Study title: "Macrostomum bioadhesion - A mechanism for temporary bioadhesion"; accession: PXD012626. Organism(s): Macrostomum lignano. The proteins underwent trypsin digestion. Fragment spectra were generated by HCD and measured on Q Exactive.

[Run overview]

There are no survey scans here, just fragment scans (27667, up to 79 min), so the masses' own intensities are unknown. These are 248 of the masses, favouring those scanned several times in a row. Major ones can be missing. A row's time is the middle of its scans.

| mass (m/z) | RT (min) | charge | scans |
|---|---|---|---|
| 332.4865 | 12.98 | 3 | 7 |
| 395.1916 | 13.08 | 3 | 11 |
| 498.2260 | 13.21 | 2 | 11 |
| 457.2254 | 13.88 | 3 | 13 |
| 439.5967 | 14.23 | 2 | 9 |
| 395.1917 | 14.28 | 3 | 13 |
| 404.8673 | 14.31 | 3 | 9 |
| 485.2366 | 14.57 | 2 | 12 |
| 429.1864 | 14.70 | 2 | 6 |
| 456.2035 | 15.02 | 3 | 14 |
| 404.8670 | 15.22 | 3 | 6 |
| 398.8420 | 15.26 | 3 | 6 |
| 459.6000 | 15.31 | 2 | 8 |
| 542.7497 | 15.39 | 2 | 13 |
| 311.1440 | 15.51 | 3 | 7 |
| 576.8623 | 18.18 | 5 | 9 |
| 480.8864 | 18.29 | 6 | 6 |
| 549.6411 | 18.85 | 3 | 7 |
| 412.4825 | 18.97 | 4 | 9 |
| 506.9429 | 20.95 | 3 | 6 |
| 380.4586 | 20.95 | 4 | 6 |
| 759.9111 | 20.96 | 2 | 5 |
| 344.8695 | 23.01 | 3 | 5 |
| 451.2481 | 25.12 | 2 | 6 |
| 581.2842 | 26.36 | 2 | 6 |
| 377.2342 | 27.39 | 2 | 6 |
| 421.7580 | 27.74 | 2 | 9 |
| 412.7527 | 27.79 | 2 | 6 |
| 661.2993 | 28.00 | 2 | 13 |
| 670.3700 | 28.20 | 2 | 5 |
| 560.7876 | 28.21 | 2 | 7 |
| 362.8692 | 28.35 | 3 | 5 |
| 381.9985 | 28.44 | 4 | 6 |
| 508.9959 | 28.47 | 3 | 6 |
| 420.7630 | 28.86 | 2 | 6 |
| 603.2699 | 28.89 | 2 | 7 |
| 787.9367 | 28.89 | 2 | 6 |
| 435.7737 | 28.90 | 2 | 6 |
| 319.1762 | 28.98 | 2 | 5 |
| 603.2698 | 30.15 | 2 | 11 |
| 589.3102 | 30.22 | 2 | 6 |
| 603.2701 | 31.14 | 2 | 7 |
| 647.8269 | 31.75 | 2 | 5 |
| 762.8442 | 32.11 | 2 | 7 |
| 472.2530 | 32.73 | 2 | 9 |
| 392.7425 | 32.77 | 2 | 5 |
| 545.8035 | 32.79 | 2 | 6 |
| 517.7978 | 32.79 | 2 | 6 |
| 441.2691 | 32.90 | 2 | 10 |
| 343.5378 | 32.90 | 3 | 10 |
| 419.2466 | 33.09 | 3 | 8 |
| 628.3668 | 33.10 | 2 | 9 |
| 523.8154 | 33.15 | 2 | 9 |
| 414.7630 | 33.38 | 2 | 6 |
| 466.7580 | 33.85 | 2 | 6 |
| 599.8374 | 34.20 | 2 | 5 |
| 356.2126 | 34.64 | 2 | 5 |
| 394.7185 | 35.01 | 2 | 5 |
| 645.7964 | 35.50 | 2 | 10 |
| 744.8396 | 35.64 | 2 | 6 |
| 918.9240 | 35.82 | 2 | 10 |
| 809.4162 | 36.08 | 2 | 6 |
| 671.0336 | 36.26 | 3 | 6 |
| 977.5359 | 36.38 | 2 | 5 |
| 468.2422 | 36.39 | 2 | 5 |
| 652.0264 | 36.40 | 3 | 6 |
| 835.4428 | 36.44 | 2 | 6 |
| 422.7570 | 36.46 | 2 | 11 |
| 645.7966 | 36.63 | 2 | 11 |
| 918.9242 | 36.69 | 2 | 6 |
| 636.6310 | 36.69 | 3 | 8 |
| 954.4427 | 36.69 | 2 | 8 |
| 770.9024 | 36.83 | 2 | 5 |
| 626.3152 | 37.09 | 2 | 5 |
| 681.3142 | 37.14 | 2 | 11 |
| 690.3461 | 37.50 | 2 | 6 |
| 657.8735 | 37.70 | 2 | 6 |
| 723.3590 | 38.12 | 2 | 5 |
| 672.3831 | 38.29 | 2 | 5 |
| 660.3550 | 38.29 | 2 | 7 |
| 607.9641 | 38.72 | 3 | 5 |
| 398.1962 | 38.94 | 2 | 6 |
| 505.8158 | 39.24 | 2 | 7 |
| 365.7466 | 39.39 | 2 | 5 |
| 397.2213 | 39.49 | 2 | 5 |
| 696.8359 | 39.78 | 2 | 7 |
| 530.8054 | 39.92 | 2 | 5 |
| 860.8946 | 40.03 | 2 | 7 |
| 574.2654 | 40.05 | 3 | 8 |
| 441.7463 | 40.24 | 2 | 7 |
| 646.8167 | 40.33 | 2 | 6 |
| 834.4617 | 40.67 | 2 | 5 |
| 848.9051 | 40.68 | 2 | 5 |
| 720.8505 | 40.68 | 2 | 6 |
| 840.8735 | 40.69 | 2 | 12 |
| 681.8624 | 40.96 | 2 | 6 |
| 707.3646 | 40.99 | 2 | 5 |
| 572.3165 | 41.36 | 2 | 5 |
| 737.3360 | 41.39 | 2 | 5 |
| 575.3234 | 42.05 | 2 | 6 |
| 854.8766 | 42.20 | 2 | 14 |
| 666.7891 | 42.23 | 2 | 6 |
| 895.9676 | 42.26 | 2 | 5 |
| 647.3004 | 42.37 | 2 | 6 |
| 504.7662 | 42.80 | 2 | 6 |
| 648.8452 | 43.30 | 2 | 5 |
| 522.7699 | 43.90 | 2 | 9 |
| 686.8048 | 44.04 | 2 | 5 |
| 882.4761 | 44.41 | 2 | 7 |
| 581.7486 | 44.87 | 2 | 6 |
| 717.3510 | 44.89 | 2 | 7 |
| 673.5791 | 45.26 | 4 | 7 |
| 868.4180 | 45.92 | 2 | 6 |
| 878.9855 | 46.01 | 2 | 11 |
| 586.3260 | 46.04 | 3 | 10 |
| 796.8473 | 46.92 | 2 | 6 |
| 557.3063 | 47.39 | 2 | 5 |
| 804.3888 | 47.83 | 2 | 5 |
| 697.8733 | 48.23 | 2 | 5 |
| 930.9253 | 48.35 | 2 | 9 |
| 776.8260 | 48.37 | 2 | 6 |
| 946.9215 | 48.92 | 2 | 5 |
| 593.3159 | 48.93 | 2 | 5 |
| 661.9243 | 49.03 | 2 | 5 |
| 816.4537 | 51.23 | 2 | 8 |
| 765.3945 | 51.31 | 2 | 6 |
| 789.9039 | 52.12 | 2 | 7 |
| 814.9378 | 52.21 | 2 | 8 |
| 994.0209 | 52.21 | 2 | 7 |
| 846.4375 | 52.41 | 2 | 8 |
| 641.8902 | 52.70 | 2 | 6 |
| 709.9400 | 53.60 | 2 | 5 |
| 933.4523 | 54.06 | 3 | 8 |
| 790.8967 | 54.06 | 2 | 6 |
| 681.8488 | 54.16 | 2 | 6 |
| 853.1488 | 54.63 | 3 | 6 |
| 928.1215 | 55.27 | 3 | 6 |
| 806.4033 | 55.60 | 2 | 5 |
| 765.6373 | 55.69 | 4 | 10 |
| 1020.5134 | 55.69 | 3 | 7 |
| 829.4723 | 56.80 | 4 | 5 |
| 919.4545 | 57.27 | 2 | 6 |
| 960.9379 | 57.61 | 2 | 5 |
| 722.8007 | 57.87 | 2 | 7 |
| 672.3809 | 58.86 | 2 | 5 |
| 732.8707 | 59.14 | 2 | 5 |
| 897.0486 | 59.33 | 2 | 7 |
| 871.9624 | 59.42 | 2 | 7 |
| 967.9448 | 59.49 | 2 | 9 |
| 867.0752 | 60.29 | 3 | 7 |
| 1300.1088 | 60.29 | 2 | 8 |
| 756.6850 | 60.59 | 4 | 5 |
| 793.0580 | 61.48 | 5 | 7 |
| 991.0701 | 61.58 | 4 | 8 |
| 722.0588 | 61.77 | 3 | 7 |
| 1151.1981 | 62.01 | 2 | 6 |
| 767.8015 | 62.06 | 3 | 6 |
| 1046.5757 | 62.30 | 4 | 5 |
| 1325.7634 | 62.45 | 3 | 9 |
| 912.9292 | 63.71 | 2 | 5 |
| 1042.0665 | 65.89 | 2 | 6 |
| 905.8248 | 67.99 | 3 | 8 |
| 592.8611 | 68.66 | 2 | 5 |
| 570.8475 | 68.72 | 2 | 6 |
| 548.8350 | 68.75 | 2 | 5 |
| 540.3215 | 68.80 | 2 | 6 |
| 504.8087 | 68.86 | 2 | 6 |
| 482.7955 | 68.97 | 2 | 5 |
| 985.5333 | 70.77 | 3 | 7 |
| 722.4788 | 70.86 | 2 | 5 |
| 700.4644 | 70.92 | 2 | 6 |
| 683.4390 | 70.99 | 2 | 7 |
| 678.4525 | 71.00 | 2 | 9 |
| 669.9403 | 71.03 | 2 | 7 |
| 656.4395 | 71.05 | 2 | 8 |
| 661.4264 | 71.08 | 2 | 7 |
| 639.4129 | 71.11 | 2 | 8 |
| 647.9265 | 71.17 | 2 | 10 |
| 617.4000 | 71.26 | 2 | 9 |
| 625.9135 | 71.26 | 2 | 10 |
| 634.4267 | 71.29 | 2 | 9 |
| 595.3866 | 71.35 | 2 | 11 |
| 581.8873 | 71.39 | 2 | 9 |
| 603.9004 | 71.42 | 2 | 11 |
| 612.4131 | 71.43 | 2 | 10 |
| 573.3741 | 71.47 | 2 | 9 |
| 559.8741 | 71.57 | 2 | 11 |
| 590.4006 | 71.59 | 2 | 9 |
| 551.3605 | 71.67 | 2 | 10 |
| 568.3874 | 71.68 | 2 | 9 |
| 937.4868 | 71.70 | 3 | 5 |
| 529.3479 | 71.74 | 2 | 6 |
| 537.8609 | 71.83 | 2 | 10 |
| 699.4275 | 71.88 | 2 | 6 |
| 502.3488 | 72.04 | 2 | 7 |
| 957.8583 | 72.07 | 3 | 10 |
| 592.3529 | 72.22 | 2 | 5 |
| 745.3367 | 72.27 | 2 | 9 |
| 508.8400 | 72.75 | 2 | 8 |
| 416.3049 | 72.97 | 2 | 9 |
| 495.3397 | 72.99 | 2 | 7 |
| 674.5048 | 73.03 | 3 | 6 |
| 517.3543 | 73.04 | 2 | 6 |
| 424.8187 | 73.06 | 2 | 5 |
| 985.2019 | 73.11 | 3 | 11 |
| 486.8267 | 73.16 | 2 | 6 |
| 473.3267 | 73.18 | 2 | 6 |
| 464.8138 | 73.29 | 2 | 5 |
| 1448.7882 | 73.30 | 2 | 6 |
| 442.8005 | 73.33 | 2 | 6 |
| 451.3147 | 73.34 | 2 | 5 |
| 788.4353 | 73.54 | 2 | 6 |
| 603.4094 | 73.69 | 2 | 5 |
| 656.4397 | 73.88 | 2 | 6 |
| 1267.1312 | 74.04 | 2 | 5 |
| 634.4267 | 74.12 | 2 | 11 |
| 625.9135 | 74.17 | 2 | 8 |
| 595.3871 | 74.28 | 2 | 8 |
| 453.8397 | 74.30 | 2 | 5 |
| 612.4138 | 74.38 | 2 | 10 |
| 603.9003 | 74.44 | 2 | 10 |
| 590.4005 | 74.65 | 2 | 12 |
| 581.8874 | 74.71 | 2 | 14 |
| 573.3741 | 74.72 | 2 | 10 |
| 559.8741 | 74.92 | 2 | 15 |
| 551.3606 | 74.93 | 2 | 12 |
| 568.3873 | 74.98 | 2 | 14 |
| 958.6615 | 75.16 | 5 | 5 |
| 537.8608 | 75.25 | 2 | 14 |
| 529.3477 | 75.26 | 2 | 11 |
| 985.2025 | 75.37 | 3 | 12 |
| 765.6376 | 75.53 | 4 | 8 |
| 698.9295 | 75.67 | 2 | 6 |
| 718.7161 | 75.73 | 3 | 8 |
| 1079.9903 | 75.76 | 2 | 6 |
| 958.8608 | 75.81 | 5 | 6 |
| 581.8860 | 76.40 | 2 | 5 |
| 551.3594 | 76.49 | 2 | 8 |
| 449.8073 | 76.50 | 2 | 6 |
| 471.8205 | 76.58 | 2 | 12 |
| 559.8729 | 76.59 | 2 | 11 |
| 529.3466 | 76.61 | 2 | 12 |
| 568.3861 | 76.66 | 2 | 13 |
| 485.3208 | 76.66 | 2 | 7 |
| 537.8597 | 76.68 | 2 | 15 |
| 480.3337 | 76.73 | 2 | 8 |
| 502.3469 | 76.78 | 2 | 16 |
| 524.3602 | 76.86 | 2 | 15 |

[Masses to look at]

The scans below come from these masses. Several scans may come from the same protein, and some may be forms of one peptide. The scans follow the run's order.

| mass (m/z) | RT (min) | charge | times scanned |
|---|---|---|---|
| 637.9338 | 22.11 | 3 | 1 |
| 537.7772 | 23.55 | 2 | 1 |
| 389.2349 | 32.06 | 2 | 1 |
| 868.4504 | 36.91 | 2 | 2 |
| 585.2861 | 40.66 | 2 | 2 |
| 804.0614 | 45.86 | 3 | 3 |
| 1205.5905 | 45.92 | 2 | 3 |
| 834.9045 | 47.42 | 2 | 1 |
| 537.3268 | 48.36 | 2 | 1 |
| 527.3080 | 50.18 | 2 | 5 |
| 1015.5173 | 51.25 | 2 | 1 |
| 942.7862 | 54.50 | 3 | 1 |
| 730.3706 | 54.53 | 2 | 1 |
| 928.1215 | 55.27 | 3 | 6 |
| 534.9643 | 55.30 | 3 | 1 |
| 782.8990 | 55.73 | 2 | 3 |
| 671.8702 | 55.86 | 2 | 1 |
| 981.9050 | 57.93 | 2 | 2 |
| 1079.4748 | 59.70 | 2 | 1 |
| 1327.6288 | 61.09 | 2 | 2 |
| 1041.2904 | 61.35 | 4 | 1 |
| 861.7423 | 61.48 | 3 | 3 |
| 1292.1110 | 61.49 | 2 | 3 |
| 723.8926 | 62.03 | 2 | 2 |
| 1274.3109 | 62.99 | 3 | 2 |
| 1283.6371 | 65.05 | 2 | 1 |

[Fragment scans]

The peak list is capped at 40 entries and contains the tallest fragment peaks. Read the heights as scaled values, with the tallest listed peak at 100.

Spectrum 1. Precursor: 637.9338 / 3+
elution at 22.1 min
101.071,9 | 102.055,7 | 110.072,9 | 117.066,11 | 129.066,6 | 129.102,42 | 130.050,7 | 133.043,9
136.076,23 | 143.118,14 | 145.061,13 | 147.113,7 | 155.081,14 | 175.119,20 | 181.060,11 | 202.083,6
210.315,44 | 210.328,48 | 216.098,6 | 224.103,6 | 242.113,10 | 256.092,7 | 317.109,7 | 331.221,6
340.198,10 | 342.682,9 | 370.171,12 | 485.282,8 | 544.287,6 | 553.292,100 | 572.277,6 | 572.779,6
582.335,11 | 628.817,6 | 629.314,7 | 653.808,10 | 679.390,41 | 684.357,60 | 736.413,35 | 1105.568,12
Best hit: [+42.0106]-SSGGDC[+57.0215]YNC[+57.0215]GKPGHFAR - 0.90
Protein: Cellular nucleic acid-binding protein (A0A1I8I8S1)
Peak assignments:
mz,ion
102.055,a1
110.072,imm. H
130.050,b1
133.043,imm. C(cam)
136.076,imm. Y
175.119,y1
202.083,SGG internal
256.092,b3-H2O
317.109,SGGD internal
340.198,GKPG internal
342.682,y6++
572.277,y10++
572.779,y10++ isotope
653.808,y11++
684.357,y6
Likely also present: AVPGSQGPPPNVR (2+), giving y4 485.282, y5 582.335, y6 679.390, y7 736.413, y11 1105.568

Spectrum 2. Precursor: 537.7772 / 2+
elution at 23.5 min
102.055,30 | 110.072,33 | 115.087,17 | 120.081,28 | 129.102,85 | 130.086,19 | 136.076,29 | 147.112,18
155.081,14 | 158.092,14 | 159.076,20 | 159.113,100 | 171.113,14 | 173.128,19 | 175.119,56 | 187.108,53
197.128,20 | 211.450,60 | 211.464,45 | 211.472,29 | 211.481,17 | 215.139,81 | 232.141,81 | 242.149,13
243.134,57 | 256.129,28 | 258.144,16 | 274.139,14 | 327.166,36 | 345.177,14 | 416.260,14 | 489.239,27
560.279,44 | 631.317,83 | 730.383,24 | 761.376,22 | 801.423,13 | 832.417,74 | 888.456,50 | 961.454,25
Best hit: SVSAVAAAADGR - 0.90
Protein: F-box domain-containing protein (A0A1I8IC44)
Peak assignments:
mz,ion
158.092,y1-NH3
159.076,SA internal
159.113,a2
171.113,AV internal
175.119,y1
187.108,b2
232.141,y2
242.149,AVA internal
256.129,b3-H2O
258.144,VSA internal
274.139,b3
327.166,b4-H2O
345.177,b4
489.239,y5
560.279,y6
631.317,y7
730.383,y8
801.423,y9
888.456,y10

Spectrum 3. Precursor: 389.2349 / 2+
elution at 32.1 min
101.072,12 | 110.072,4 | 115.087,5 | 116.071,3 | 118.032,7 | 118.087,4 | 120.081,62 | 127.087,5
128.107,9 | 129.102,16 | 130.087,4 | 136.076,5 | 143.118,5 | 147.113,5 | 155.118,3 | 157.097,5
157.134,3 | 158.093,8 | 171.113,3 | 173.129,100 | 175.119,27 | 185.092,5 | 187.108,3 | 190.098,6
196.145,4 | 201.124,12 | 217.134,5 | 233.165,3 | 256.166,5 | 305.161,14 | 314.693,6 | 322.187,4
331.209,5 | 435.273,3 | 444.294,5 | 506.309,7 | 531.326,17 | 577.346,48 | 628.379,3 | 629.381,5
Best hit: TVAAIFR - 0.99
Protein: Tubulin beta chain (A0A1I8FZR8)
Peak assignments:
mz,ion
120.081,imm. F
143.118,VA-CO internal
158.093,y1-NH3
171.113,VA internal
173.129,a2
175.119,y1
201.124,b2
256.166,AAI internal
305.161,y2-NH3
322.187,y2
435.273,y3
506.309,y4
577.346,y5

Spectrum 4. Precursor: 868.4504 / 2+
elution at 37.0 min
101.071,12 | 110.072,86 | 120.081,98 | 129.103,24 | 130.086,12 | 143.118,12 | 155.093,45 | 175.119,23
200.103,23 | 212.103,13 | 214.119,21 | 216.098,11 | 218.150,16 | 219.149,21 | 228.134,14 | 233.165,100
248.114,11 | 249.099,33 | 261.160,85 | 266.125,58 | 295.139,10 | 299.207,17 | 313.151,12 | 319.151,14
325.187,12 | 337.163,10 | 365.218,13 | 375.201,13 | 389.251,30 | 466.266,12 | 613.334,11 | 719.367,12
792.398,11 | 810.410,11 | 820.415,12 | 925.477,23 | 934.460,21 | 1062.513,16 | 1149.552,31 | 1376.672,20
Best hit: IFVGGLSQNTTNDTLR - 0.99
Protein: RRM domain-containing protein (A0A1I8JHD9)
Peak assignments:
mz,ion
101.071,imm. Q
120.081,imm. F
175.119,y1
214.119,VGG internal
216.098,SQ internal
228.134,GGL internal
233.165,a2
261.160,b2
389.251,y3
719.367,y6
820.415,y7
934.460,y8
1062.513,y9
1149.552,y10
1376.672,y13
Likely also present: HQASLSSVPSQFTFAK (2+), giving y2 218.150, b2 266.125, b3 337.163, y3 365.218, y4 466.266, y5 613.334, b8 810.410, y8 925.477

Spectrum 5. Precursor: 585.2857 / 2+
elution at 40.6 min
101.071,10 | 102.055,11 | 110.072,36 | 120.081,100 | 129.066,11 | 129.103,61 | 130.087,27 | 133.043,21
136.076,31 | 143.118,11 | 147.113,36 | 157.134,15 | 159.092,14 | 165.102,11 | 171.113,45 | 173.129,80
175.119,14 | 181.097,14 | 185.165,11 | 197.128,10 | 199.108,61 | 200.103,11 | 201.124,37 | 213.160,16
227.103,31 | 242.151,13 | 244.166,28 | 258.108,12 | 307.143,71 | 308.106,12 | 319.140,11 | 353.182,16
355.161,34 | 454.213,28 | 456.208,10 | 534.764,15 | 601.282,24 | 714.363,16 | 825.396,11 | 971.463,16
Best hit: TPEQLFFC[+57.0215]K - 0.99
Protein: Chitin-binding type-2 domain-containing protein (A0A1I8GZT9)
Peak assignments:
mz,ion
101.071,imm. Q
102.055,imm. E
120.081,imm. F
129.103,y1-H2O
130.087,y1-NH3
133.043,imm. C(cam)
147.113,y1
171.113,a2
181.097,b2-H2O
199.108,b2
227.103,PE internal
242.151,QL internal
258.108,EQ internal
307.143,y2
308.106,FC[+57.0215] internal
355.161,PEQ internal
454.213,y3
456.208,b4
534.764,y8++
601.282,y4
714.363,y5
825.396,y6-NH3
971.463,y7

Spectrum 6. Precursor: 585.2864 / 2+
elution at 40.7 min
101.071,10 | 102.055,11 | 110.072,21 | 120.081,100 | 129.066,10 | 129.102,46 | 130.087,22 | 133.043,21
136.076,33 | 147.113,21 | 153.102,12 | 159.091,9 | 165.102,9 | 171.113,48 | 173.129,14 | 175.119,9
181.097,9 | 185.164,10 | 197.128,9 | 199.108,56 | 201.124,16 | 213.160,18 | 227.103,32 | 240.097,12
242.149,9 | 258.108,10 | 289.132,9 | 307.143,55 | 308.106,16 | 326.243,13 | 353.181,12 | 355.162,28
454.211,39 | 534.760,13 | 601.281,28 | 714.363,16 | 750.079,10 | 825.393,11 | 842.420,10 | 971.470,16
The same precursor as scan 5 and at about the same time. Shared peaks include that scan's b2, y1, y2, y3, y4, y5, y7 and y8++.
Best hit: TPEQLFFC[+57.0215]K - 0.99
Protein: Chitin-binding type-2 domain-containing protein (A0A1I8GZT9)
Peak assignments:
mz,ion
101.071,imm. Q
102.055,imm. E
120.081,imm. F
129.102,y1-H2O
130.087,y1-NH3
133.043,imm. C(cam)
147.113,y1
171.113,a2
181.097,b2-H2O
199.108,b2
227.103,PE internal
240.097,EQ-H2O internal
242.149,QL internal
258.108,EQ internal
289.132,y2-H2O
307.143,y2
308.106,FC[+57.0215] internal
355.162,PEQ internal
454.211,y3
534.760,y8++
601.281,y4
714.363,y5
825.393,y6-NH3
842.420,y6
971.470,y7

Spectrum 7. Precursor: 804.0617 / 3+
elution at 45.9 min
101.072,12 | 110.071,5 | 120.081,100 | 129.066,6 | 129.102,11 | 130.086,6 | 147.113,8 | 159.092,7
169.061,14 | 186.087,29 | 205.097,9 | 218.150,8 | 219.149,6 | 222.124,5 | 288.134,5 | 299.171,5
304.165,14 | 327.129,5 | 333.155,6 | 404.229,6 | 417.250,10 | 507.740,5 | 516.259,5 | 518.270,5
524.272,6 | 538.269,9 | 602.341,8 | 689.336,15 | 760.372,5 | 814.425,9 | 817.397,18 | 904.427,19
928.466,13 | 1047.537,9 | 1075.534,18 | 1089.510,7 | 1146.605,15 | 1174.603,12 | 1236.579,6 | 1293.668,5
Best hit: GQLFRPDNFVFGQSGAGNNWAK - 0.50; else GQIFRPDNFVFGQSGAGNNWAK - 0.50
Protein: Tubulin beta chain (A0A1I8FZR8)
Peak assignments, taking the likeliest candidate:
mz,ion
101.072,imm. Q
120.081,imm. F
129.066,GA internal
129.102,y1-H2O
130.086,y1-NH3
147.113,y1
159.092,imm. W
169.061,b2-NH3
186.087,b2
205.097,FG internal
218.150,y2
299.171,b3
304.165,VFG internal
327.129,PDN internal
333.155,FGQ internal
404.229,y3
507.740,y10-H2O++
516.259,FRPD internal
518.270,y4
538.269,b9++
602.341,b5
689.336,y6
760.372,y7
814.425,b7
817.397,y8
904.427,y9
928.466,b8
1047.537,a9
1075.534,b9
1089.510,y11
1146.605,a10
1174.603,b10
1236.579,y12

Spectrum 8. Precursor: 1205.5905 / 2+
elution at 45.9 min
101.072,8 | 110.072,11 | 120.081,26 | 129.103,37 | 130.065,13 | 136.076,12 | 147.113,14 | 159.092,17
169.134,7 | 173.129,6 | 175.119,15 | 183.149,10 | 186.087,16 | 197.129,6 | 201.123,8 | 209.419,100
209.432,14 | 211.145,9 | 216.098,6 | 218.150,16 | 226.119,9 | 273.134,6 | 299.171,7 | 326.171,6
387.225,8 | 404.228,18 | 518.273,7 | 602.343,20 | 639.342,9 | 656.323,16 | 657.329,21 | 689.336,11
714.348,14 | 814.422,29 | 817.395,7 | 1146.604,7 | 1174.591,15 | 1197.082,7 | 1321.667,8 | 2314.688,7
Best hit: GQLFRPDNFVFGQSGAGNNWAK - 0.50; else GQIFRPDNFVFGQSGAGNNWAK - 0.50
Protein: Tubulin beta chain (A0A1I8FZR8)
Peak assignments, taking the likeliest candidate:
mz,ion
101.072,imm. Q
120.081,imm. F
129.103,y1-H2O
147.113,y1
159.092,imm. W
186.087,b2
201.123,y2-NH3
216.098,SGA internal
218.150,y2
299.171,b3
404.228,y3
518.273,y4
602.343,b5
689.336,y6
814.422,b7
817.395,y8
1146.604,a10
1174.591,b10
1197.082,prec-NH3++
1321.667,b11

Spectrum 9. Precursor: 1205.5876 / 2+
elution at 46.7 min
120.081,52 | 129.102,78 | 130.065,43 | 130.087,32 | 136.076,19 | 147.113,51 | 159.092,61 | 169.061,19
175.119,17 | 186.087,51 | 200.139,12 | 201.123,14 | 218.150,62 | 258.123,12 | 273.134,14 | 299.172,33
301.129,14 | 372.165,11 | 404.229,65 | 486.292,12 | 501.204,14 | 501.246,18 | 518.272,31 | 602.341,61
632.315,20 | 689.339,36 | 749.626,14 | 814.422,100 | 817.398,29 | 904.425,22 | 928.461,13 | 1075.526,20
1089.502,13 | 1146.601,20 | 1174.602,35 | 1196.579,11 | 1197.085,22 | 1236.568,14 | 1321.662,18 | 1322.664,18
Best hit: GQLFRPDNFVFGQSGAGNNWAK - 0.50; else GQIFRPDNFVFGQSGAGNNWAK - 0.50
Protein: Tubulin beta chain (A0A1I8FZR8)
Peak assignments, taking the likeliest candidate:
mz,ion
120.081,imm. F
129.102,y1-H2O
130.087,y1-NH3
147.113,y1
159.092,imm. W
169.061,b2-NH3
186.087,b2
200.139,y2-H2O
201.123,y2-NH3
218.150,y2
258.123,WA internal
273.134,NW-CO internal
299.172,b3
301.129,NW internal
372.165,NWA internal
404.229,y3
501.246,y4-NH3
518.272,y4
602.341,b5
632.315,y5
689.339,y6
814.422,b7
817.398,y8
904.425,y9
928.461,b8
1075.526,b9
1089.502,y11
1146.601,a10
1174.602,b10
1196.579,prec-H2O++
1197.085,prec-NH3++
1236.568,y12
1321.662,b11
1322.664,b11 isotope

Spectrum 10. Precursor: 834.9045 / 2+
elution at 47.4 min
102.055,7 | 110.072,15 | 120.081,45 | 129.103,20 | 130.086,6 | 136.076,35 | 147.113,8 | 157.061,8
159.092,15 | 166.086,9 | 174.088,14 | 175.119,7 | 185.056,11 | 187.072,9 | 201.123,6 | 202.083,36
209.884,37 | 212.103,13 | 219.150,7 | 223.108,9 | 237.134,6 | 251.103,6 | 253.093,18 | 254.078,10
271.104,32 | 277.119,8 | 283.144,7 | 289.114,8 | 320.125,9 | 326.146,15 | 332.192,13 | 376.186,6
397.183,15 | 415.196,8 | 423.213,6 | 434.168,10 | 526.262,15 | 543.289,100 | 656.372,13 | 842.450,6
Best hit: NSSYFVEWIPNNAK - 0.99
Protein: a variant or close relative of Tubulin beta chain (A0A1I8FZR8)
Peak assignments:
mz,ion
102.055,imm. E
120.081,imm. F
129.103,y1-H2O
130.086,y1-NH3
136.076,imm. Y
147.113,y1
159.092,imm. W
174.088,a2
185.056,b2-NH3
201.123,y2-NH3
202.083,b2
212.103,PN internal
223.108,SY-CO internal
251.103,SY internal
271.104,b3-H2O
289.114,b3
326.146,PNN internal
332.192,y3
376.186,FVE internal
397.183,PNNA internal
415.196,VEW internal
434.168,b4-H2O
526.262,y5-NH3
543.289,y5
656.372,y6
842.450,y7

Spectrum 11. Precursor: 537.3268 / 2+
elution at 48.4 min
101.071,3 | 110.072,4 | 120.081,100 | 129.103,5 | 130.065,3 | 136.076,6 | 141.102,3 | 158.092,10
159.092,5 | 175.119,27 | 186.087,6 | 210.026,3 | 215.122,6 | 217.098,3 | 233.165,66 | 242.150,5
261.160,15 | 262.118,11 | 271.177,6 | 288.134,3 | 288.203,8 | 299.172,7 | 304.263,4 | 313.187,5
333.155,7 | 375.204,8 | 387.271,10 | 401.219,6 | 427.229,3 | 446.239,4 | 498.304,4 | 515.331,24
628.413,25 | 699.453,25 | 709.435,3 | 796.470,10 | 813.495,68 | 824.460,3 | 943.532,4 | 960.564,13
Best hit: LFNALQVLR - 0.99
Protein: RING-type domain-containing protein (BOX15_Mlig006008g1, A0A267G8W3)
Peak assignments:
mz,ion
101.071,imm. Q
120.081,imm. F
158.092,y1-NH3
175.119,y1
186.087,NA internal
233.165,a2
242.150,LQ internal
261.160,b2
262.118,FN internal
271.177,y2-NH3
288.203,y2
299.172,NAL internal
313.187,ALQ internal
333.155,FNA internal
375.204,b3
387.271,y3
427.229,NALQ internal
446.239,b4
498.304,y4-NH3
515.331,y4
628.413,y5
699.453,y6
796.470,y7-NH3
813.495,y7
943.532,y8-NH3
960.564,y8

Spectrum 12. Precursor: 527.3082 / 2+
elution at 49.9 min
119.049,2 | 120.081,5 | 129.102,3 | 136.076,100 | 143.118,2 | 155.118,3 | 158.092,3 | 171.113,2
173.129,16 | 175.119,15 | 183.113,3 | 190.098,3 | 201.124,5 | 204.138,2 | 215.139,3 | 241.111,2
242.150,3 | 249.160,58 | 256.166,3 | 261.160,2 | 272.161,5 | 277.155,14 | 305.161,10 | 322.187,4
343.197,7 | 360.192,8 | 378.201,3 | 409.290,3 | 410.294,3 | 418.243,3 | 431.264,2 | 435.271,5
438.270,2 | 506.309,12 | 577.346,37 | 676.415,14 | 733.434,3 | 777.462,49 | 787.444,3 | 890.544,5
Compared with scan 3, the neutral mass is about 276.15 Da heavier. The peaks in common include that scan's y1, y2, y3, y4 and y5.
Best hit: YLTVAAIFR - 0.99
Protein: Tubulin beta chain (A0A1I8FZR8)
Peak assignments:
mz,ion
120.081,imm. F
136.076,imm. Y
143.118,VA-CO internal
158.092,y1-NH3
171.113,VA internal
173.129,TV-CO internal
175.119,y1
183.113,TV-H2O internal
201.124,TV internal
215.139,LT internal
242.150,VAA internal
249.160,a2
256.166,AAI internal
261.160,IF internal
272.161,TVA internal
277.155,b2
305.161,y2-NH3
322.187,y2
343.197,TVAA internal
360.192,b3-H2O
378.201,b3
418.243,y3-NH3
435.271,y3
506.309,y4
577.346,y5
676.415,y6
777.462,y7
890.544,y8

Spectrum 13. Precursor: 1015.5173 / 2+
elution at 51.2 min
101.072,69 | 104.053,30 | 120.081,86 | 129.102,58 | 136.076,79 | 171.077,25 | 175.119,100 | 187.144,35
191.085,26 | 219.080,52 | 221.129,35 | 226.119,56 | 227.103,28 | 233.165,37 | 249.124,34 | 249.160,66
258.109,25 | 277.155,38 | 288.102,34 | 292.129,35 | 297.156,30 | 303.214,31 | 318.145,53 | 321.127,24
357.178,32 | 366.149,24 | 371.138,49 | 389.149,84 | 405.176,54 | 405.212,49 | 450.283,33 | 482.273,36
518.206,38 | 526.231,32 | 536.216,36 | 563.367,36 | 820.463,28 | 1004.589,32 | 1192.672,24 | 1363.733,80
Best hit: MSSTFIGNSTAIQELFKR - 0.50; else M[+15.9949]SATFIGNSTAIQELFKR - 0.50
Protein: Tubulin beta chain (A0A1I8FZR8), if the peptide is right
Peak assignments, taking the likeliest candidate:
mz,ion
101.072,imm. Q
104.053,imm. M
120.081,imm. F
175.119,y1
191.085,a2
219.080,b2
221.129,TF-CO internal
249.124,TF internal
258.109,QE internal
288.102,b3-H2O
303.214,y2
389.149,b4-H2O
450.283,y3
536.216,b5-H2O
563.367,y4
820.463,y6
1004.589,y8
1192.672,y10
1363.733,y12

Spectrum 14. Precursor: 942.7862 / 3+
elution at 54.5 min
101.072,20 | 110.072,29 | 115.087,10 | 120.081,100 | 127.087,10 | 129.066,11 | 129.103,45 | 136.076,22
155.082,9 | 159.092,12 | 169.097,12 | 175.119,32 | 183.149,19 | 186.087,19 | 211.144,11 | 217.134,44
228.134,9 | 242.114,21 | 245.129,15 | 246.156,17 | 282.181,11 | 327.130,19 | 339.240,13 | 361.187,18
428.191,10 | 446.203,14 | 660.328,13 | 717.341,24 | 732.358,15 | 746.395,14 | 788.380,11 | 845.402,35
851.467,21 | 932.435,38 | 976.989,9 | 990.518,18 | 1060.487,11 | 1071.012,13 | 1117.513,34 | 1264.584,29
Best hit: SGPFGQIFRPDNFVFGQSGAGNNWAR - 0.99
Protein: a variant or close relative of Tubulin beta chain (A0A1I8FZR8)
Peak assignments:
mz,ion
101.072,imm. Q
120.081,imm. F
127.087,GP-CO internal
129.066,GA internal
155.082,GP internal
159.092,imm. W
175.119,y1
186.087,GQ internal
217.134,PF-CO internal
242.114,b3
245.129,PF internal
246.156,y2
327.130,PDN internal
361.187,NFV internal
428.191,b5-H2O
446.203,b5
660.328,y5
717.341,y6
732.358,b13++
788.380,y7
845.402,y8
932.435,y9
990.518,b9
1060.487,y10
1117.513,y11
1264.584,y12

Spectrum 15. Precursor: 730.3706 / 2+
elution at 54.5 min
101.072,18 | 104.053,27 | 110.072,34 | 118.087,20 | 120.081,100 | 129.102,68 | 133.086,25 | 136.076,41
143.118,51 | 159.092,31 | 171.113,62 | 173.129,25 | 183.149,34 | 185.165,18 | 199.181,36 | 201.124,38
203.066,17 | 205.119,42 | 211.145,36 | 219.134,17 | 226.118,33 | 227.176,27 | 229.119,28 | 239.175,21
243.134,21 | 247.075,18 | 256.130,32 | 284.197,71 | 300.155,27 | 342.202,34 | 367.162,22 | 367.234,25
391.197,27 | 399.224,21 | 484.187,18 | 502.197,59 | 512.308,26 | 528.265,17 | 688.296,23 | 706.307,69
Best hit: AVLIDLEPGTMDSV - 0.90
Protein: a variant or close relative of Tubulin beta chain (A0A1I8FZR8)
Peak assignments:
mz,ion
104.053,imm. M
118.087,y1
143.118,a2
171.113,b2
205.119,y2
256.130,PGT internal
284.197,b3
342.202,LID internal
502.197,PGTMD internal
512.308,b5
688.296,y7-H2O
706.307,y7

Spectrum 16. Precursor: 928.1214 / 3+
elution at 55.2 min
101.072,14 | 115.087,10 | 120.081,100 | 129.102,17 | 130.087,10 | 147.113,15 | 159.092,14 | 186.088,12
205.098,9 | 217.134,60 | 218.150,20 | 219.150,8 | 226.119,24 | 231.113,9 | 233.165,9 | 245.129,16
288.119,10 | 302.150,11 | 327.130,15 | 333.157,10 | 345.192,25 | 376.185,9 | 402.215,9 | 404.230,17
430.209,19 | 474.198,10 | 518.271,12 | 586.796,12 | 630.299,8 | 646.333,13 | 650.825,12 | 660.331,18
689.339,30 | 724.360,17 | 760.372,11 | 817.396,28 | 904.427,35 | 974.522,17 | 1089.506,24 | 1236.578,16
Best hit: AGPFGQLFRPDNFVFGQSGAGNNWAK - 0.99
Protein: a variant or close relative of Tubulin beta chain (A0A1I8FZR8)
Peak assignments:
mz,ion
101.072,a2
120.081,imm. F
129.102,y1-H2O
130.087,y1-NH3
147.113,y1
159.092,imm. W
186.088,GQ internal
205.098,FG internal
217.134,PF-CO internal
218.150,y2
226.119,b3
245.129,PF internal
302.150,GPF internal
327.130,PDN internal
333.157,FGQ internal
402.215,a5
404.230,y3
430.209,b5
474.198,PDNF internal
518.271,y4
650.825,b12++
689.339,y6
724.360,b13++
760.372,y7
817.396,y8
904.427,y9
974.522,b9
1089.506,y11
1236.578,y12

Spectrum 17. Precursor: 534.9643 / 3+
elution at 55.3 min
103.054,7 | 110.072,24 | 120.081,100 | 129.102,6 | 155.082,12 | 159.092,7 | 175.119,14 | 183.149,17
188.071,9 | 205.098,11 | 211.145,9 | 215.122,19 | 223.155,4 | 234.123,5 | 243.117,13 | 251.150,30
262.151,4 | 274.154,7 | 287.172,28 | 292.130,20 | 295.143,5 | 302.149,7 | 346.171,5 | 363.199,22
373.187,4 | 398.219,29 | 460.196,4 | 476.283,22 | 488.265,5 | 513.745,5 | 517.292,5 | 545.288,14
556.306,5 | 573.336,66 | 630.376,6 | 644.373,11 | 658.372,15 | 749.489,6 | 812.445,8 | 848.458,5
Best hit: LHFFIPGFAPLTSR - 0.99
Protein: a variant or close relative of Tubulin beta chain (A0A1I8FZR8)
Peak assignments:
mz,ion
110.072,imm. H
120.081,imm. F
155.082,PG internal
175.119,y1
183.149,IP-CO internal
205.098,GF internal
211.145,IP internal
223.155,a2
251.150,b2
262.151,y2
287.172,y5++
295.143,FF internal
302.149,PGF internal
346.171,y3-NH3
363.199,y3
373.187,PGFA internal
398.219,b3
476.283,y4
517.292,a4
545.288,b4
556.306,y5-NH3
573.336,y5
630.376,a5
644.373,y6
658.372,b5
812.445,b7
848.458,y8

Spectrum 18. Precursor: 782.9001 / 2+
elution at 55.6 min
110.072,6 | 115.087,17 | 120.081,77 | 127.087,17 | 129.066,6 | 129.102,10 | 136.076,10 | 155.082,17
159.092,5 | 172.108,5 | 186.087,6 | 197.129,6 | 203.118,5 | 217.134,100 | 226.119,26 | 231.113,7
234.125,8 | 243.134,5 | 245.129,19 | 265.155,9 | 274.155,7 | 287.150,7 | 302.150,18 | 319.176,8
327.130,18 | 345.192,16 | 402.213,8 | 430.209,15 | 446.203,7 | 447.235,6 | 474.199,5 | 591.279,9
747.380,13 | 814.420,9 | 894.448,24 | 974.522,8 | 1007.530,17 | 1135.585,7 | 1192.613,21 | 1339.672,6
Against scan 16, this peptide measures about 1217.56 Da lighter. The peaks in common include scan 16's b3, b5 and b9.
Best hit: AGPFGQLFRPDNFV - 0.99
Protein: a variant or close relative of Tubulin beta chain (A0A1I8FZR8)
Peak assignments:
mz,ion
120.081,imm. F
127.087,GP-CO internal
129.066,b2
155.082,GP internal
186.087,GQ internal
217.134,PF-CO internal
226.119,b3
245.129,PF internal
265.155,y2
302.150,GPF internal
327.130,PDN internal
402.213,a5
430.209,b5
474.199,PDNF internal
591.279,y5
747.380,y6
894.448,y7
974.522,b9
1007.530,y8
1135.585,y9
1192.613,y10
1339.672,y11

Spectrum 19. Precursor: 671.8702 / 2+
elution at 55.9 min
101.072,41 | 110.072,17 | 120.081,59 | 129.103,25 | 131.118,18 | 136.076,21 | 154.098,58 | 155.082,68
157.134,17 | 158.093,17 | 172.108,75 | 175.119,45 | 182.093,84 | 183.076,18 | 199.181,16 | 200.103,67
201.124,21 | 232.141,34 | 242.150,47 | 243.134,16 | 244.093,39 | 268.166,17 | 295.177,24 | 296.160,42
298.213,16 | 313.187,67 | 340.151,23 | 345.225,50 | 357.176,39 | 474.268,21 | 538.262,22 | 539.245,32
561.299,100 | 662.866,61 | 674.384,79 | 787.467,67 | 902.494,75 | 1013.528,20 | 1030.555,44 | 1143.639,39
Best hit: QALQDLLSELGR - 0.99
Protein: Catenin alpha (BOX15_Mlig012233g1, A0A267GZ35)
Peak assignments:
mz,ion
101.072,a1
158.093,y1-NH3
172.108,a2
175.119,y1
182.093,b2-H2O
183.076,b2-NH3
200.103,b2
201.124,LS internal
232.141,y2
242.150,LQ internal
243.134,EL internal
244.093,QD internal
295.177,b3-H2O
296.160,b3-NH3
313.187,b3
345.225,y3
357.176,LQD internal
474.268,y4
538.262,b5-H2O
539.245,b5-NH3
561.299,y5
662.866,prec-H2O++
674.384,y6
787.467,y7
902.494,y8
1013.528,y9-NH3
1030.555,y9
1143.639,y10

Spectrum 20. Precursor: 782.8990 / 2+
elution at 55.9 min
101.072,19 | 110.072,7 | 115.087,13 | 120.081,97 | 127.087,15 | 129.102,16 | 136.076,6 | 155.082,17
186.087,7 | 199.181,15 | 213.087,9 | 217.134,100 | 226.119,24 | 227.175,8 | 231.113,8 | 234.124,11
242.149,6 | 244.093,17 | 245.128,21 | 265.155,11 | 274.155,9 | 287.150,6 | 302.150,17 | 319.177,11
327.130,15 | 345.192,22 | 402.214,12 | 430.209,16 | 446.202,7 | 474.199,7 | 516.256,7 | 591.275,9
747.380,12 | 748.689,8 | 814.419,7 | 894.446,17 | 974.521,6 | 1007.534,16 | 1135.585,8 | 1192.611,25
The same precursor as scan 18 and at about the same time. The peaks in common include scan 18's b9, y2, y5, y6, y7, y8, y9 and y10.
Best hit: AGPFGQLFRPDNFV - 0.99
Protein: a variant or close relative of Tubulin beta chain (A0A1I8FZR8)
Peak assignments:
mz,ion
101.072,a2
120.081,imm. F
226.119,b3
265.155,y2
302.150,GPF internal
327.130,PDN internal
402.214,a5
430.209,b5
474.199,PDNF internal
516.256,FRPD internal
591.275,y5
747.380,y6
894.446,y7
974.521,b9
1007.534,y8
1135.585,y9
1192.611,y10

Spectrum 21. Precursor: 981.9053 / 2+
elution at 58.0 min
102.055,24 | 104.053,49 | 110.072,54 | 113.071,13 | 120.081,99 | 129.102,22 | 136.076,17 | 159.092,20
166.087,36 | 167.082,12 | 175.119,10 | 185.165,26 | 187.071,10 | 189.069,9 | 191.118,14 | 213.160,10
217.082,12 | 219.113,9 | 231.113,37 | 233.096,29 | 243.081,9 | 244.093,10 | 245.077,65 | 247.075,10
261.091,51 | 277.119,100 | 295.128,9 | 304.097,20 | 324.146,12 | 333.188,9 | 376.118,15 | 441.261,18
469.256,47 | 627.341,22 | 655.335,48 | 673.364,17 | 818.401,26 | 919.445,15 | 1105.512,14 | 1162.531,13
Best hit: AFLHWYTGEGMDEMEF - 0.99
Protein: Tubulin beta chain (A0A1I8FZR8)
Peak assignments:
mz,ion
102.055,imm. E
104.053,imm. M
110.072,imm. H
120.081,imm. F
136.076,imm. Y
159.092,imm. W
166.087,y1
187.071,GE internal
189.069,GM internal
191.118,a2
217.082,DE-CO internal
219.113,b2
233.096,EM-CO internal
243.081,EM-H2O internal
244.093,GEG internal
245.077,DE internal
247.075,MD internal
261.091,EM internal
277.119,y2-H2O
295.128,y2
304.097,GMD internal
324.146,HW internal
376.118,MDE internal
441.261,a4
469.256,b4
627.341,a5
655.335,b5
818.401,b6
919.445,b7
1105.512,b9
1162.531,b10

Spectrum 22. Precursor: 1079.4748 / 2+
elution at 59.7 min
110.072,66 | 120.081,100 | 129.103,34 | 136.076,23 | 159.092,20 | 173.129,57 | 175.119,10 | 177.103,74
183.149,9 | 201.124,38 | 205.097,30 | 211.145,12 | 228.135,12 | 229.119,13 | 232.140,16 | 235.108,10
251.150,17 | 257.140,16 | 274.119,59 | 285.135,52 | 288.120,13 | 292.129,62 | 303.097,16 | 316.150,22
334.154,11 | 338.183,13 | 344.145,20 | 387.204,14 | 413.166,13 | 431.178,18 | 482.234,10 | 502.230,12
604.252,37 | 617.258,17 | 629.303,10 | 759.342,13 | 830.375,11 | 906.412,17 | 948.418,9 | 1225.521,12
Best hit: none found

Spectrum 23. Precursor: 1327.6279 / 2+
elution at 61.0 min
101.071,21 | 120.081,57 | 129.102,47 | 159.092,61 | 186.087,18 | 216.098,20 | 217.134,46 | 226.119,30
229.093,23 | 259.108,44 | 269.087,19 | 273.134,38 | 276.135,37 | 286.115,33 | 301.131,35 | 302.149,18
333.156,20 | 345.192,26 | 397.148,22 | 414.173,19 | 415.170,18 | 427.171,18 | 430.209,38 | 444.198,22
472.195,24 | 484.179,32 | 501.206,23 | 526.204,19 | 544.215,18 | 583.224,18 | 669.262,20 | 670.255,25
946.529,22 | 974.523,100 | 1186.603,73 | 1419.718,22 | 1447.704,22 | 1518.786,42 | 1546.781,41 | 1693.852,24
Relative to scan 16, this peptide measures about 128.10 Da lighter. Recurring here: that scan's b3, b5 and b9. Shifted by that mass: that scan's y3 to 276.135 (y2 here).
Best hit: AGPFGQLFRPDNFVFGQSGAGNNWA - 0.90
Protein: a variant or close relative of Tubulin beta chain (A0A1I8FZR8)
Peak assignments:
mz,ion
101.071,a2
120.081,imm. F
159.092,imm. W
186.087,GQ internal
216.098,QS internal
226.119,b3
229.093,NN internal
273.134,NW-CO internal
276.135,y2
286.115,GNN internal
301.131,NW internal
302.149,GPF internal
333.156,FGQ internal
415.170,NNW internal
430.209,b5
472.195,GNNW internal
544.215,y5-NH3
946.529,a9
974.523,b9
1186.603,b11
1419.718,a13
1447.704,b13
1518.786,a14
1546.781,b14
1693.852,b15

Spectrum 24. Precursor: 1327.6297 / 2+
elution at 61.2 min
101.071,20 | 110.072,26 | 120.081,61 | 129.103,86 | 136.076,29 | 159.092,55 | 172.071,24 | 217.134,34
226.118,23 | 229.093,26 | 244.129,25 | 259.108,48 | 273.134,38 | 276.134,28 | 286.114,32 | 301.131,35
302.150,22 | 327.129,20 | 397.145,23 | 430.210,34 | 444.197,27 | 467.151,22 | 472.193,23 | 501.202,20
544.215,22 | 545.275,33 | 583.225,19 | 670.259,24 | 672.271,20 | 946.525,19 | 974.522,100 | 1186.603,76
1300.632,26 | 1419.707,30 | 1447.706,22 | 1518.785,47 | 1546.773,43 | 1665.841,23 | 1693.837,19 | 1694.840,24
Same precursor as scan 23 and at about the same time. Recurring here: scan 23's b3, b5, b9, b11, b13, b14, b15 and y2.
Best hit: AGPFGQLFRPDNFVFGQSGAGNNWA - 0.90
Protein: a variant or close relative of Tubulin beta chain (A0A1I8FZR8)
Peak assignments:
mz,ion
101.071,a2
120.081,imm. F
159.092,imm. W
172.071,GN internal
226.118,b3
229.093,NN internal
273.134,NW-CO internal
276.134,y2
286.114,GNN internal
301.131,NW internal
302.150,GPF internal
327.129,PDN internal
430.210,b5
472.193,GNNW internal
544.215,y5-NH3
672.271,y7-NH3
946.525,a9
974.522,b9
1186.603,b11
1300.632,b12
1419.707,a13
1447.706,b13
1518.785,a14
1546.773,b14
1665.841,a15
1693.837,b15
1694.840,b15 isotope

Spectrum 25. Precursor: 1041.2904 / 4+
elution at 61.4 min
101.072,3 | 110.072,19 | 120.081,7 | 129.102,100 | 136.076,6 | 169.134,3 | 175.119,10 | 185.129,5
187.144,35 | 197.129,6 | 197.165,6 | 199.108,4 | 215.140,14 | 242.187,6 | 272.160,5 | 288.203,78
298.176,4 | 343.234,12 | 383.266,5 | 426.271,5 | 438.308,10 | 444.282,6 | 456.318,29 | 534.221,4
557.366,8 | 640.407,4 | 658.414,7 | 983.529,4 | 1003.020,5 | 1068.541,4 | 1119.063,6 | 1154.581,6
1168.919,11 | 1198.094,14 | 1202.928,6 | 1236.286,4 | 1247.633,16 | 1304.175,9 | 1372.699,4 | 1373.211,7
Best hit: TLKLTTPTYGDLNHLVSATMSGVTTC[+57.0215]LRFPGQLNADLR - 0.90
Protein: Tubulin beta chain (A0A1I8FZR8)
Peak assignments:
mz,ion
101.072,imm. Q
110.072,imm. H
120.081,imm. F
136.076,imm. Y
175.119,y1
187.144,a2
197.129,b2-H2O
199.108,TP internal
215.140,b2
242.187,LK internal
288.203,y2
343.234,b3
438.308,b4-H2O
444.282,KLTT internal
456.318,b4
534.221,PTYGD internal
557.366,b5
640.407,b6-H2O
658.414,b6
983.529,y9
1003.020,y18++
1068.541,y19++
1119.063,y20++
1154.581,y21++
1168.919,y32+++
1198.094,y22++
1236.286,y34+++
1247.633,y23++
1304.175,y24++
1372.699,y25++
1373.211,y25++ isotope

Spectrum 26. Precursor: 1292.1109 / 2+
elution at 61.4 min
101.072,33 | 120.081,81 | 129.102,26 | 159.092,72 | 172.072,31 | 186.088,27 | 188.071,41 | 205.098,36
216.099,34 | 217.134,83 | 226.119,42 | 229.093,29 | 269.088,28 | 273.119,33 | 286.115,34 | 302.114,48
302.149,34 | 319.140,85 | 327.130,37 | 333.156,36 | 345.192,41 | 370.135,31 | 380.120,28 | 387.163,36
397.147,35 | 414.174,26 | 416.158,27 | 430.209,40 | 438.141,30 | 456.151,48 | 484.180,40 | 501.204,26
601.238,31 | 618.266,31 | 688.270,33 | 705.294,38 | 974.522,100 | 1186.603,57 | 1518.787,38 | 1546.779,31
Against scan 23, this peptide measures about 71.03 Da lighter. Shared peaks include that scan's b3, b5, b9, b11 and b14. Moved by the same mass: that scan's y2 to 205.098 (y1 here).
Best hit: AGPFGQLFRPDNFVFGQSGAGNNW - 0.90
Protein: a variant or close relative of Tubulin beta chain (A0A1I8FZR8)
Peak assignments:
mz,ion
101.072,a2
120.081,imm. F
159.092,imm. W
172.072,GN internal
186.088,GQ internal
205.098,y1
216.099,QS internal
226.119,b3
229.093,NN internal
273.119,GQS internal
286.115,GNN internal
302.114,y2-NH3
302.149,GPF internal
319.140,y2
327.130,PDN internal
333.156,FGQ internal
416.158,y3-NH3
430.209,b5
601.238,y6-NH3
618.266,y6
688.270,y7-NH3
705.294,y7
974.522,b9
1186.603,b11
1518.787,a14
1546.779,b14

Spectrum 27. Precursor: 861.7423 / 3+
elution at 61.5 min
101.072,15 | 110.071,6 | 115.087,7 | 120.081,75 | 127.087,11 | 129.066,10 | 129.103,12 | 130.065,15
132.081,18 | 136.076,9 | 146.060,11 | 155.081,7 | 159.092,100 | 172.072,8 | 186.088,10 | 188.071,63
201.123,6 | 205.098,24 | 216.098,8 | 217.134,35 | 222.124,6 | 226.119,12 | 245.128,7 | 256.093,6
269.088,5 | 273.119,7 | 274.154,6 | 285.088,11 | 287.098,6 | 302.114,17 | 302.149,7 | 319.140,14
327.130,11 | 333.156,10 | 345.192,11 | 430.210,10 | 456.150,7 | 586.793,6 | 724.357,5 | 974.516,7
Same neutral mass as scan 26, at another charge and at about the same time. The peaks in common include scan 26's b3, b5, b9, y1 and y2.
Best hit: AGPFGQLFRPDNFVFGQSGAGNNW - 0.90
Protein: a variant or close relative of Tubulin beta chain (A0A1I8FZR8)
Peak assignments:
mz,ion
101.072,a2
120.081,imm. F
127.087,GP-CO internal
129.066,b2
155.081,GP internal
159.092,imm. W
172.072,GN internal
186.088,GQ internal
205.098,y1
216.098,QS internal
217.134,PF-CO internal
226.119,b3
245.128,PF internal
273.119,GQS internal
302.114,y2-NH3
302.149,GPF internal
319.140,y2
327.130,PDN internal
333.156,FGQ internal
430.210,b5
724.357,b13++
974.516,b9

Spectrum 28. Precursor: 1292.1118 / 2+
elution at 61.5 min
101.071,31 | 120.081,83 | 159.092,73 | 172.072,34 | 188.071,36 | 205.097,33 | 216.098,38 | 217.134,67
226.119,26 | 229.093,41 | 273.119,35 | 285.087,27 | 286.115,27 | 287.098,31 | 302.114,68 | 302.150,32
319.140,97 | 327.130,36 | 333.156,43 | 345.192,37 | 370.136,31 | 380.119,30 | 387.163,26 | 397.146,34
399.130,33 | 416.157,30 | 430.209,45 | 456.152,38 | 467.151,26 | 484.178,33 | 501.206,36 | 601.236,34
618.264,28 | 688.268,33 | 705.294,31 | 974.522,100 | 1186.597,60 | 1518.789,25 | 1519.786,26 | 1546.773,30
The same precursor as scan 26 and at about the same time. The peaks in common include that scan's b5, b9, b11, b14, y1, y2, y6 and y7.
Best hit: AGPFGQLFRPDNFVFGQSGAGNNW - 0.90
Protein: a variant or close relative of Tubulin beta chain (A0A1I8FZR8)
Peak assignments:
mz,ion
101.071,a2
120.081,imm. F
159.092,imm. W
172.072,GN internal
205.097,y1
216.098,QS internal
226.119,b3
229.093,NN internal
273.119,GQS internal
286.115,GNN internal
302.114,y2-NH3
302.150,GPF internal
319.140,y2
327.130,PDN internal
333.156,FGQ internal
416.157,y3-NH3
430.209,b5
601.236,y6-NH3
618.264,y6
688.268,y7-NH3
705.294,y7
974.522,b9
1186.597,b11
1518.789,a14
1519.786,a14 isotope
1546.773,b14

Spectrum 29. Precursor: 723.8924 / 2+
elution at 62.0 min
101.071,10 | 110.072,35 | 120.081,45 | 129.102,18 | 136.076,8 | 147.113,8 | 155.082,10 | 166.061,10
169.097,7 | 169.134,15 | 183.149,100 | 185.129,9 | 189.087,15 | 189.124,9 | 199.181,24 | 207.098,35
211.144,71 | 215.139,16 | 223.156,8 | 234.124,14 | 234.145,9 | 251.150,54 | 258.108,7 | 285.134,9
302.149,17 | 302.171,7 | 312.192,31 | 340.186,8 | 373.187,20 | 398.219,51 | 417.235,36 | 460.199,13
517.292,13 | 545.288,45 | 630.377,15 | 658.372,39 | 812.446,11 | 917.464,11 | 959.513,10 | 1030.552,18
Compared with scan 17, this peptide measures about 156.10 Da lighter. The peaks in common include that scan's b2, b3, b4, b5 and b7. Moved by the same mass: that scan's y3 to 207.098 (y2 here), y5 to 417.235 (y4 here).
Best hit: LHFFIPGFAPLTS - 0.99
Protein: a variant or close relative of Tubulin beta chain (A0A1I8FZR8)
Peak assignments:
mz,ion
110.072,imm. H
120.081,imm. F
155.082,PG internal
169.097,AP internal
183.149,IP-CO internal
189.087,y2-H2O
207.098,y2
211.144,IP internal
215.139,LT internal
223.156,a2
251.150,b2
285.134,HF internal
302.149,PGF internal
302.171,y3-H2O
312.192,PLT internal
373.187,PGFA internal
398.219,b3
417.235,y4
517.292,a4
545.288,b4
630.377,a5
658.372,b5
812.446,b7
959.513,b8
1030.552,b9

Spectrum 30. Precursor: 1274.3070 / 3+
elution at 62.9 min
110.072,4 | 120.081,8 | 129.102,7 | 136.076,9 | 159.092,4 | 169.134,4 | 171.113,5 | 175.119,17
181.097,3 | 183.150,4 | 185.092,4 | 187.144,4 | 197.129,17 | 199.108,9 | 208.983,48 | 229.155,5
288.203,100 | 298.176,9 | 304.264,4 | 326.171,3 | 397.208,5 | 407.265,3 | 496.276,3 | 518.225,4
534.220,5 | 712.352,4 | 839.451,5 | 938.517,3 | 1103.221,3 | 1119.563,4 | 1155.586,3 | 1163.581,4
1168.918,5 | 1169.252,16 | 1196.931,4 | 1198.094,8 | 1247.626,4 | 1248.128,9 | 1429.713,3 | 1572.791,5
Best hit: LTTPTYGDLN[+0.9840]HLVSATMSGVTTC[+57.0215]LRFPGQLNADLR - 0.30; else LTTPTYGDLNHLVSATMSGVTTC[+57.0215]LRFPGQLNADLR selected as M+1 - 0.10; else LTTPTYGDLNHLVSATMSGVTTC[+57.0215]LRFPGQLN[+0.9840]ADLR - 0.05; else something else - 0.55
Protein: Tubulin beta chain (A0A1I8FZR8), if the peptide is right
Peak assignments, taking the likeliest candidate:
mz,ion
110.072,imm. H
120.081,imm. F
136.076,imm. Y
171.113,TP-CO internal
175.119,y1
181.097,TP-H2O internal
187.144,a2
197.129,b2-H2O
199.108,TP internal
288.203,y2
298.176,b3-H2O
496.276,b5-H2O
534.220,PTYGD internal
1169.252,y32+++
1198.094,y22++
1247.626,y23++
1248.128,y23++ isotope
1572.791,y29++

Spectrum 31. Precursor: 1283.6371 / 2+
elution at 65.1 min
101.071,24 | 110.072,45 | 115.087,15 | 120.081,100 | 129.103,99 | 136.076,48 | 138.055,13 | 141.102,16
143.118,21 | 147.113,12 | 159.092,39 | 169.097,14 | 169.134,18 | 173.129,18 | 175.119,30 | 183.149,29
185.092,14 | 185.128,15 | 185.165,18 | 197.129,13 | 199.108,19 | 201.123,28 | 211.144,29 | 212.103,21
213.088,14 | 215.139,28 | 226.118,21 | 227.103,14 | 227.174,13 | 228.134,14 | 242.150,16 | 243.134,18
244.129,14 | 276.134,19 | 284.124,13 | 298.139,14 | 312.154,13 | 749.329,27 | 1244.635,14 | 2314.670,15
Best hit: no reliable match

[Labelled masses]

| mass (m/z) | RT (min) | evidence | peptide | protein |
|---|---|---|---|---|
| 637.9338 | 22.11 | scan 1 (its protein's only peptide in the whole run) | [+42.0106]-SSGGDC[+57.0215]YNC[+57.0215]GKPGHFAR | Cellular nucleic acid-binding protein (A0A1I8I8S1) (rests on one peptide) |
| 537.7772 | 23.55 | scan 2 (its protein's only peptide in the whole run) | SVSAVAAAADGR | F-box domain-containing protein (A0A1I8IC44) (rests on one peptide) |
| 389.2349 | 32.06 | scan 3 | TVAAIFR | Tubulin beta chain (A0A1I8FZR8) |
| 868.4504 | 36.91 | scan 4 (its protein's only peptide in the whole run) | IFVGGLSQNTTNDTLR | RRM domain-containing protein (A0A1I8JHD9) (rests on one peptide) |
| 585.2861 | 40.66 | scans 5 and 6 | TPEQLFFC[+57.0215]K | Chitin-binding type-2 domain-containing protein (A0A1I8GZT9) |
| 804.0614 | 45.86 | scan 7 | GQLFRPDNFVFGQSGAGNNWAK (I or L uncertain) | Tubulin beta chain (A0A1I8FZR8) |
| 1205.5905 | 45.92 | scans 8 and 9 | GQLFRPDNFVFGQSGAGNNWAK (I or L uncertain) | Tubulin beta chain (A0A1I8FZR8) |
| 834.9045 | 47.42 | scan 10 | NSSYFVEWIPNNAK | a variant or close relative of Tubulin beta chain (A0A1I8FZR8) |
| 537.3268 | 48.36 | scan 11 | LFNALQVLR | RING-type domain-containing protein (A0A267G8W3) |
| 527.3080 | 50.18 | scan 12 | YLTVAAIFR | Tubulin beta chain (A0A1I8FZR8) |
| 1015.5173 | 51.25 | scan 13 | MSSTFIGNSTAIQELFKR (uncertain) | Tubulin beta chain (A0A1I8FZR8), if the peptide is right |
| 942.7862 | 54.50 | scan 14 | SGPFGQIFRPDNFVFGQSGAGNNWAR | a variant or close relative of Tubulin beta chain (A0A1I8FZR8) |
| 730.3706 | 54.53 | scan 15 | AVLIDLEPGTMDSV | a variant or close relative of Tubulin beta chain (A0A1I8FZR8) |
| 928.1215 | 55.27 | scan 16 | AGPFGQLFRPDNFVFGQSGAGNNWAK | a variant or close relative of Tubulin beta chain (A0A1I8FZR8) |
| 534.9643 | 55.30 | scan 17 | LHFFIPGFAPLTSR | a variant or close relative of Tubulin beta chain (A0A1I8FZR8) |
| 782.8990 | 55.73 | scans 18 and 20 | AGPFGQLFRPDNFV | a variant or close relative of Tubulin beta chain (A0A1I8FZR8) |
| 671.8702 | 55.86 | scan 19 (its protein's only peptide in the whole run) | QALQDLLSELGR | Catenin alpha (A0A267GZ35) (rests on one peptide) |
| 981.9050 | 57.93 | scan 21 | AFLHWYTGEGMDEMEF | Tubulin beta chain (A0A1I8FZR8) |
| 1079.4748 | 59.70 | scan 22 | unassigned | - |
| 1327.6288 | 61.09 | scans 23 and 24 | AGPFGQLFRPDNFVFGQSGAGNNWA | a variant or close relative of Tubulin beta chain (A0A1I8FZR8) |
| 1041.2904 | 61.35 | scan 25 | TLKLTTPTYGDLNHLVSATMSGVTTC[+57.0215]LRFPGQLNADLR | Tubulin beta chain (A0A1I8FZR8) |
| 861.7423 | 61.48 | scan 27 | AGPFGQLFRPDNFVFGQSGAGNNW | a variant or close relative of Tubulin beta chain (A0A1I8FZR8) |
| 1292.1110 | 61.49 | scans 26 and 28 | AGPFGQLFRPDNFVFGQSGAGNNW | a variant or close relative of Tubulin beta chain (A0A1I8FZR8) |
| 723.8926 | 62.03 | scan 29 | LHFFIPGFAPLTS | a variant or close relative of Tubulin beta chain (A0A1I8FZR8) |
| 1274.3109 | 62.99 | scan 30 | LTTPTYGDLN[+0.9840]HLVSATMSGVTTC[+57.0215]LRFPGQLNADLR (only a guess) | Tubulin beta chain (A0A1I8FZR8), if the peptide is right |
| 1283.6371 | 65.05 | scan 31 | unassigned | - |

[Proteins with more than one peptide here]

- Scans 3, 7, 8, 9, 10, 12, 14, 15, 16, 17, 18, 20, 21, 23, 24, 25, 26, 27, 28 and 29: 14 peptides of Tubulin beta chain (A0A1I8FZR8) or of its close relatives. Scans 13 and 30 may belong here too.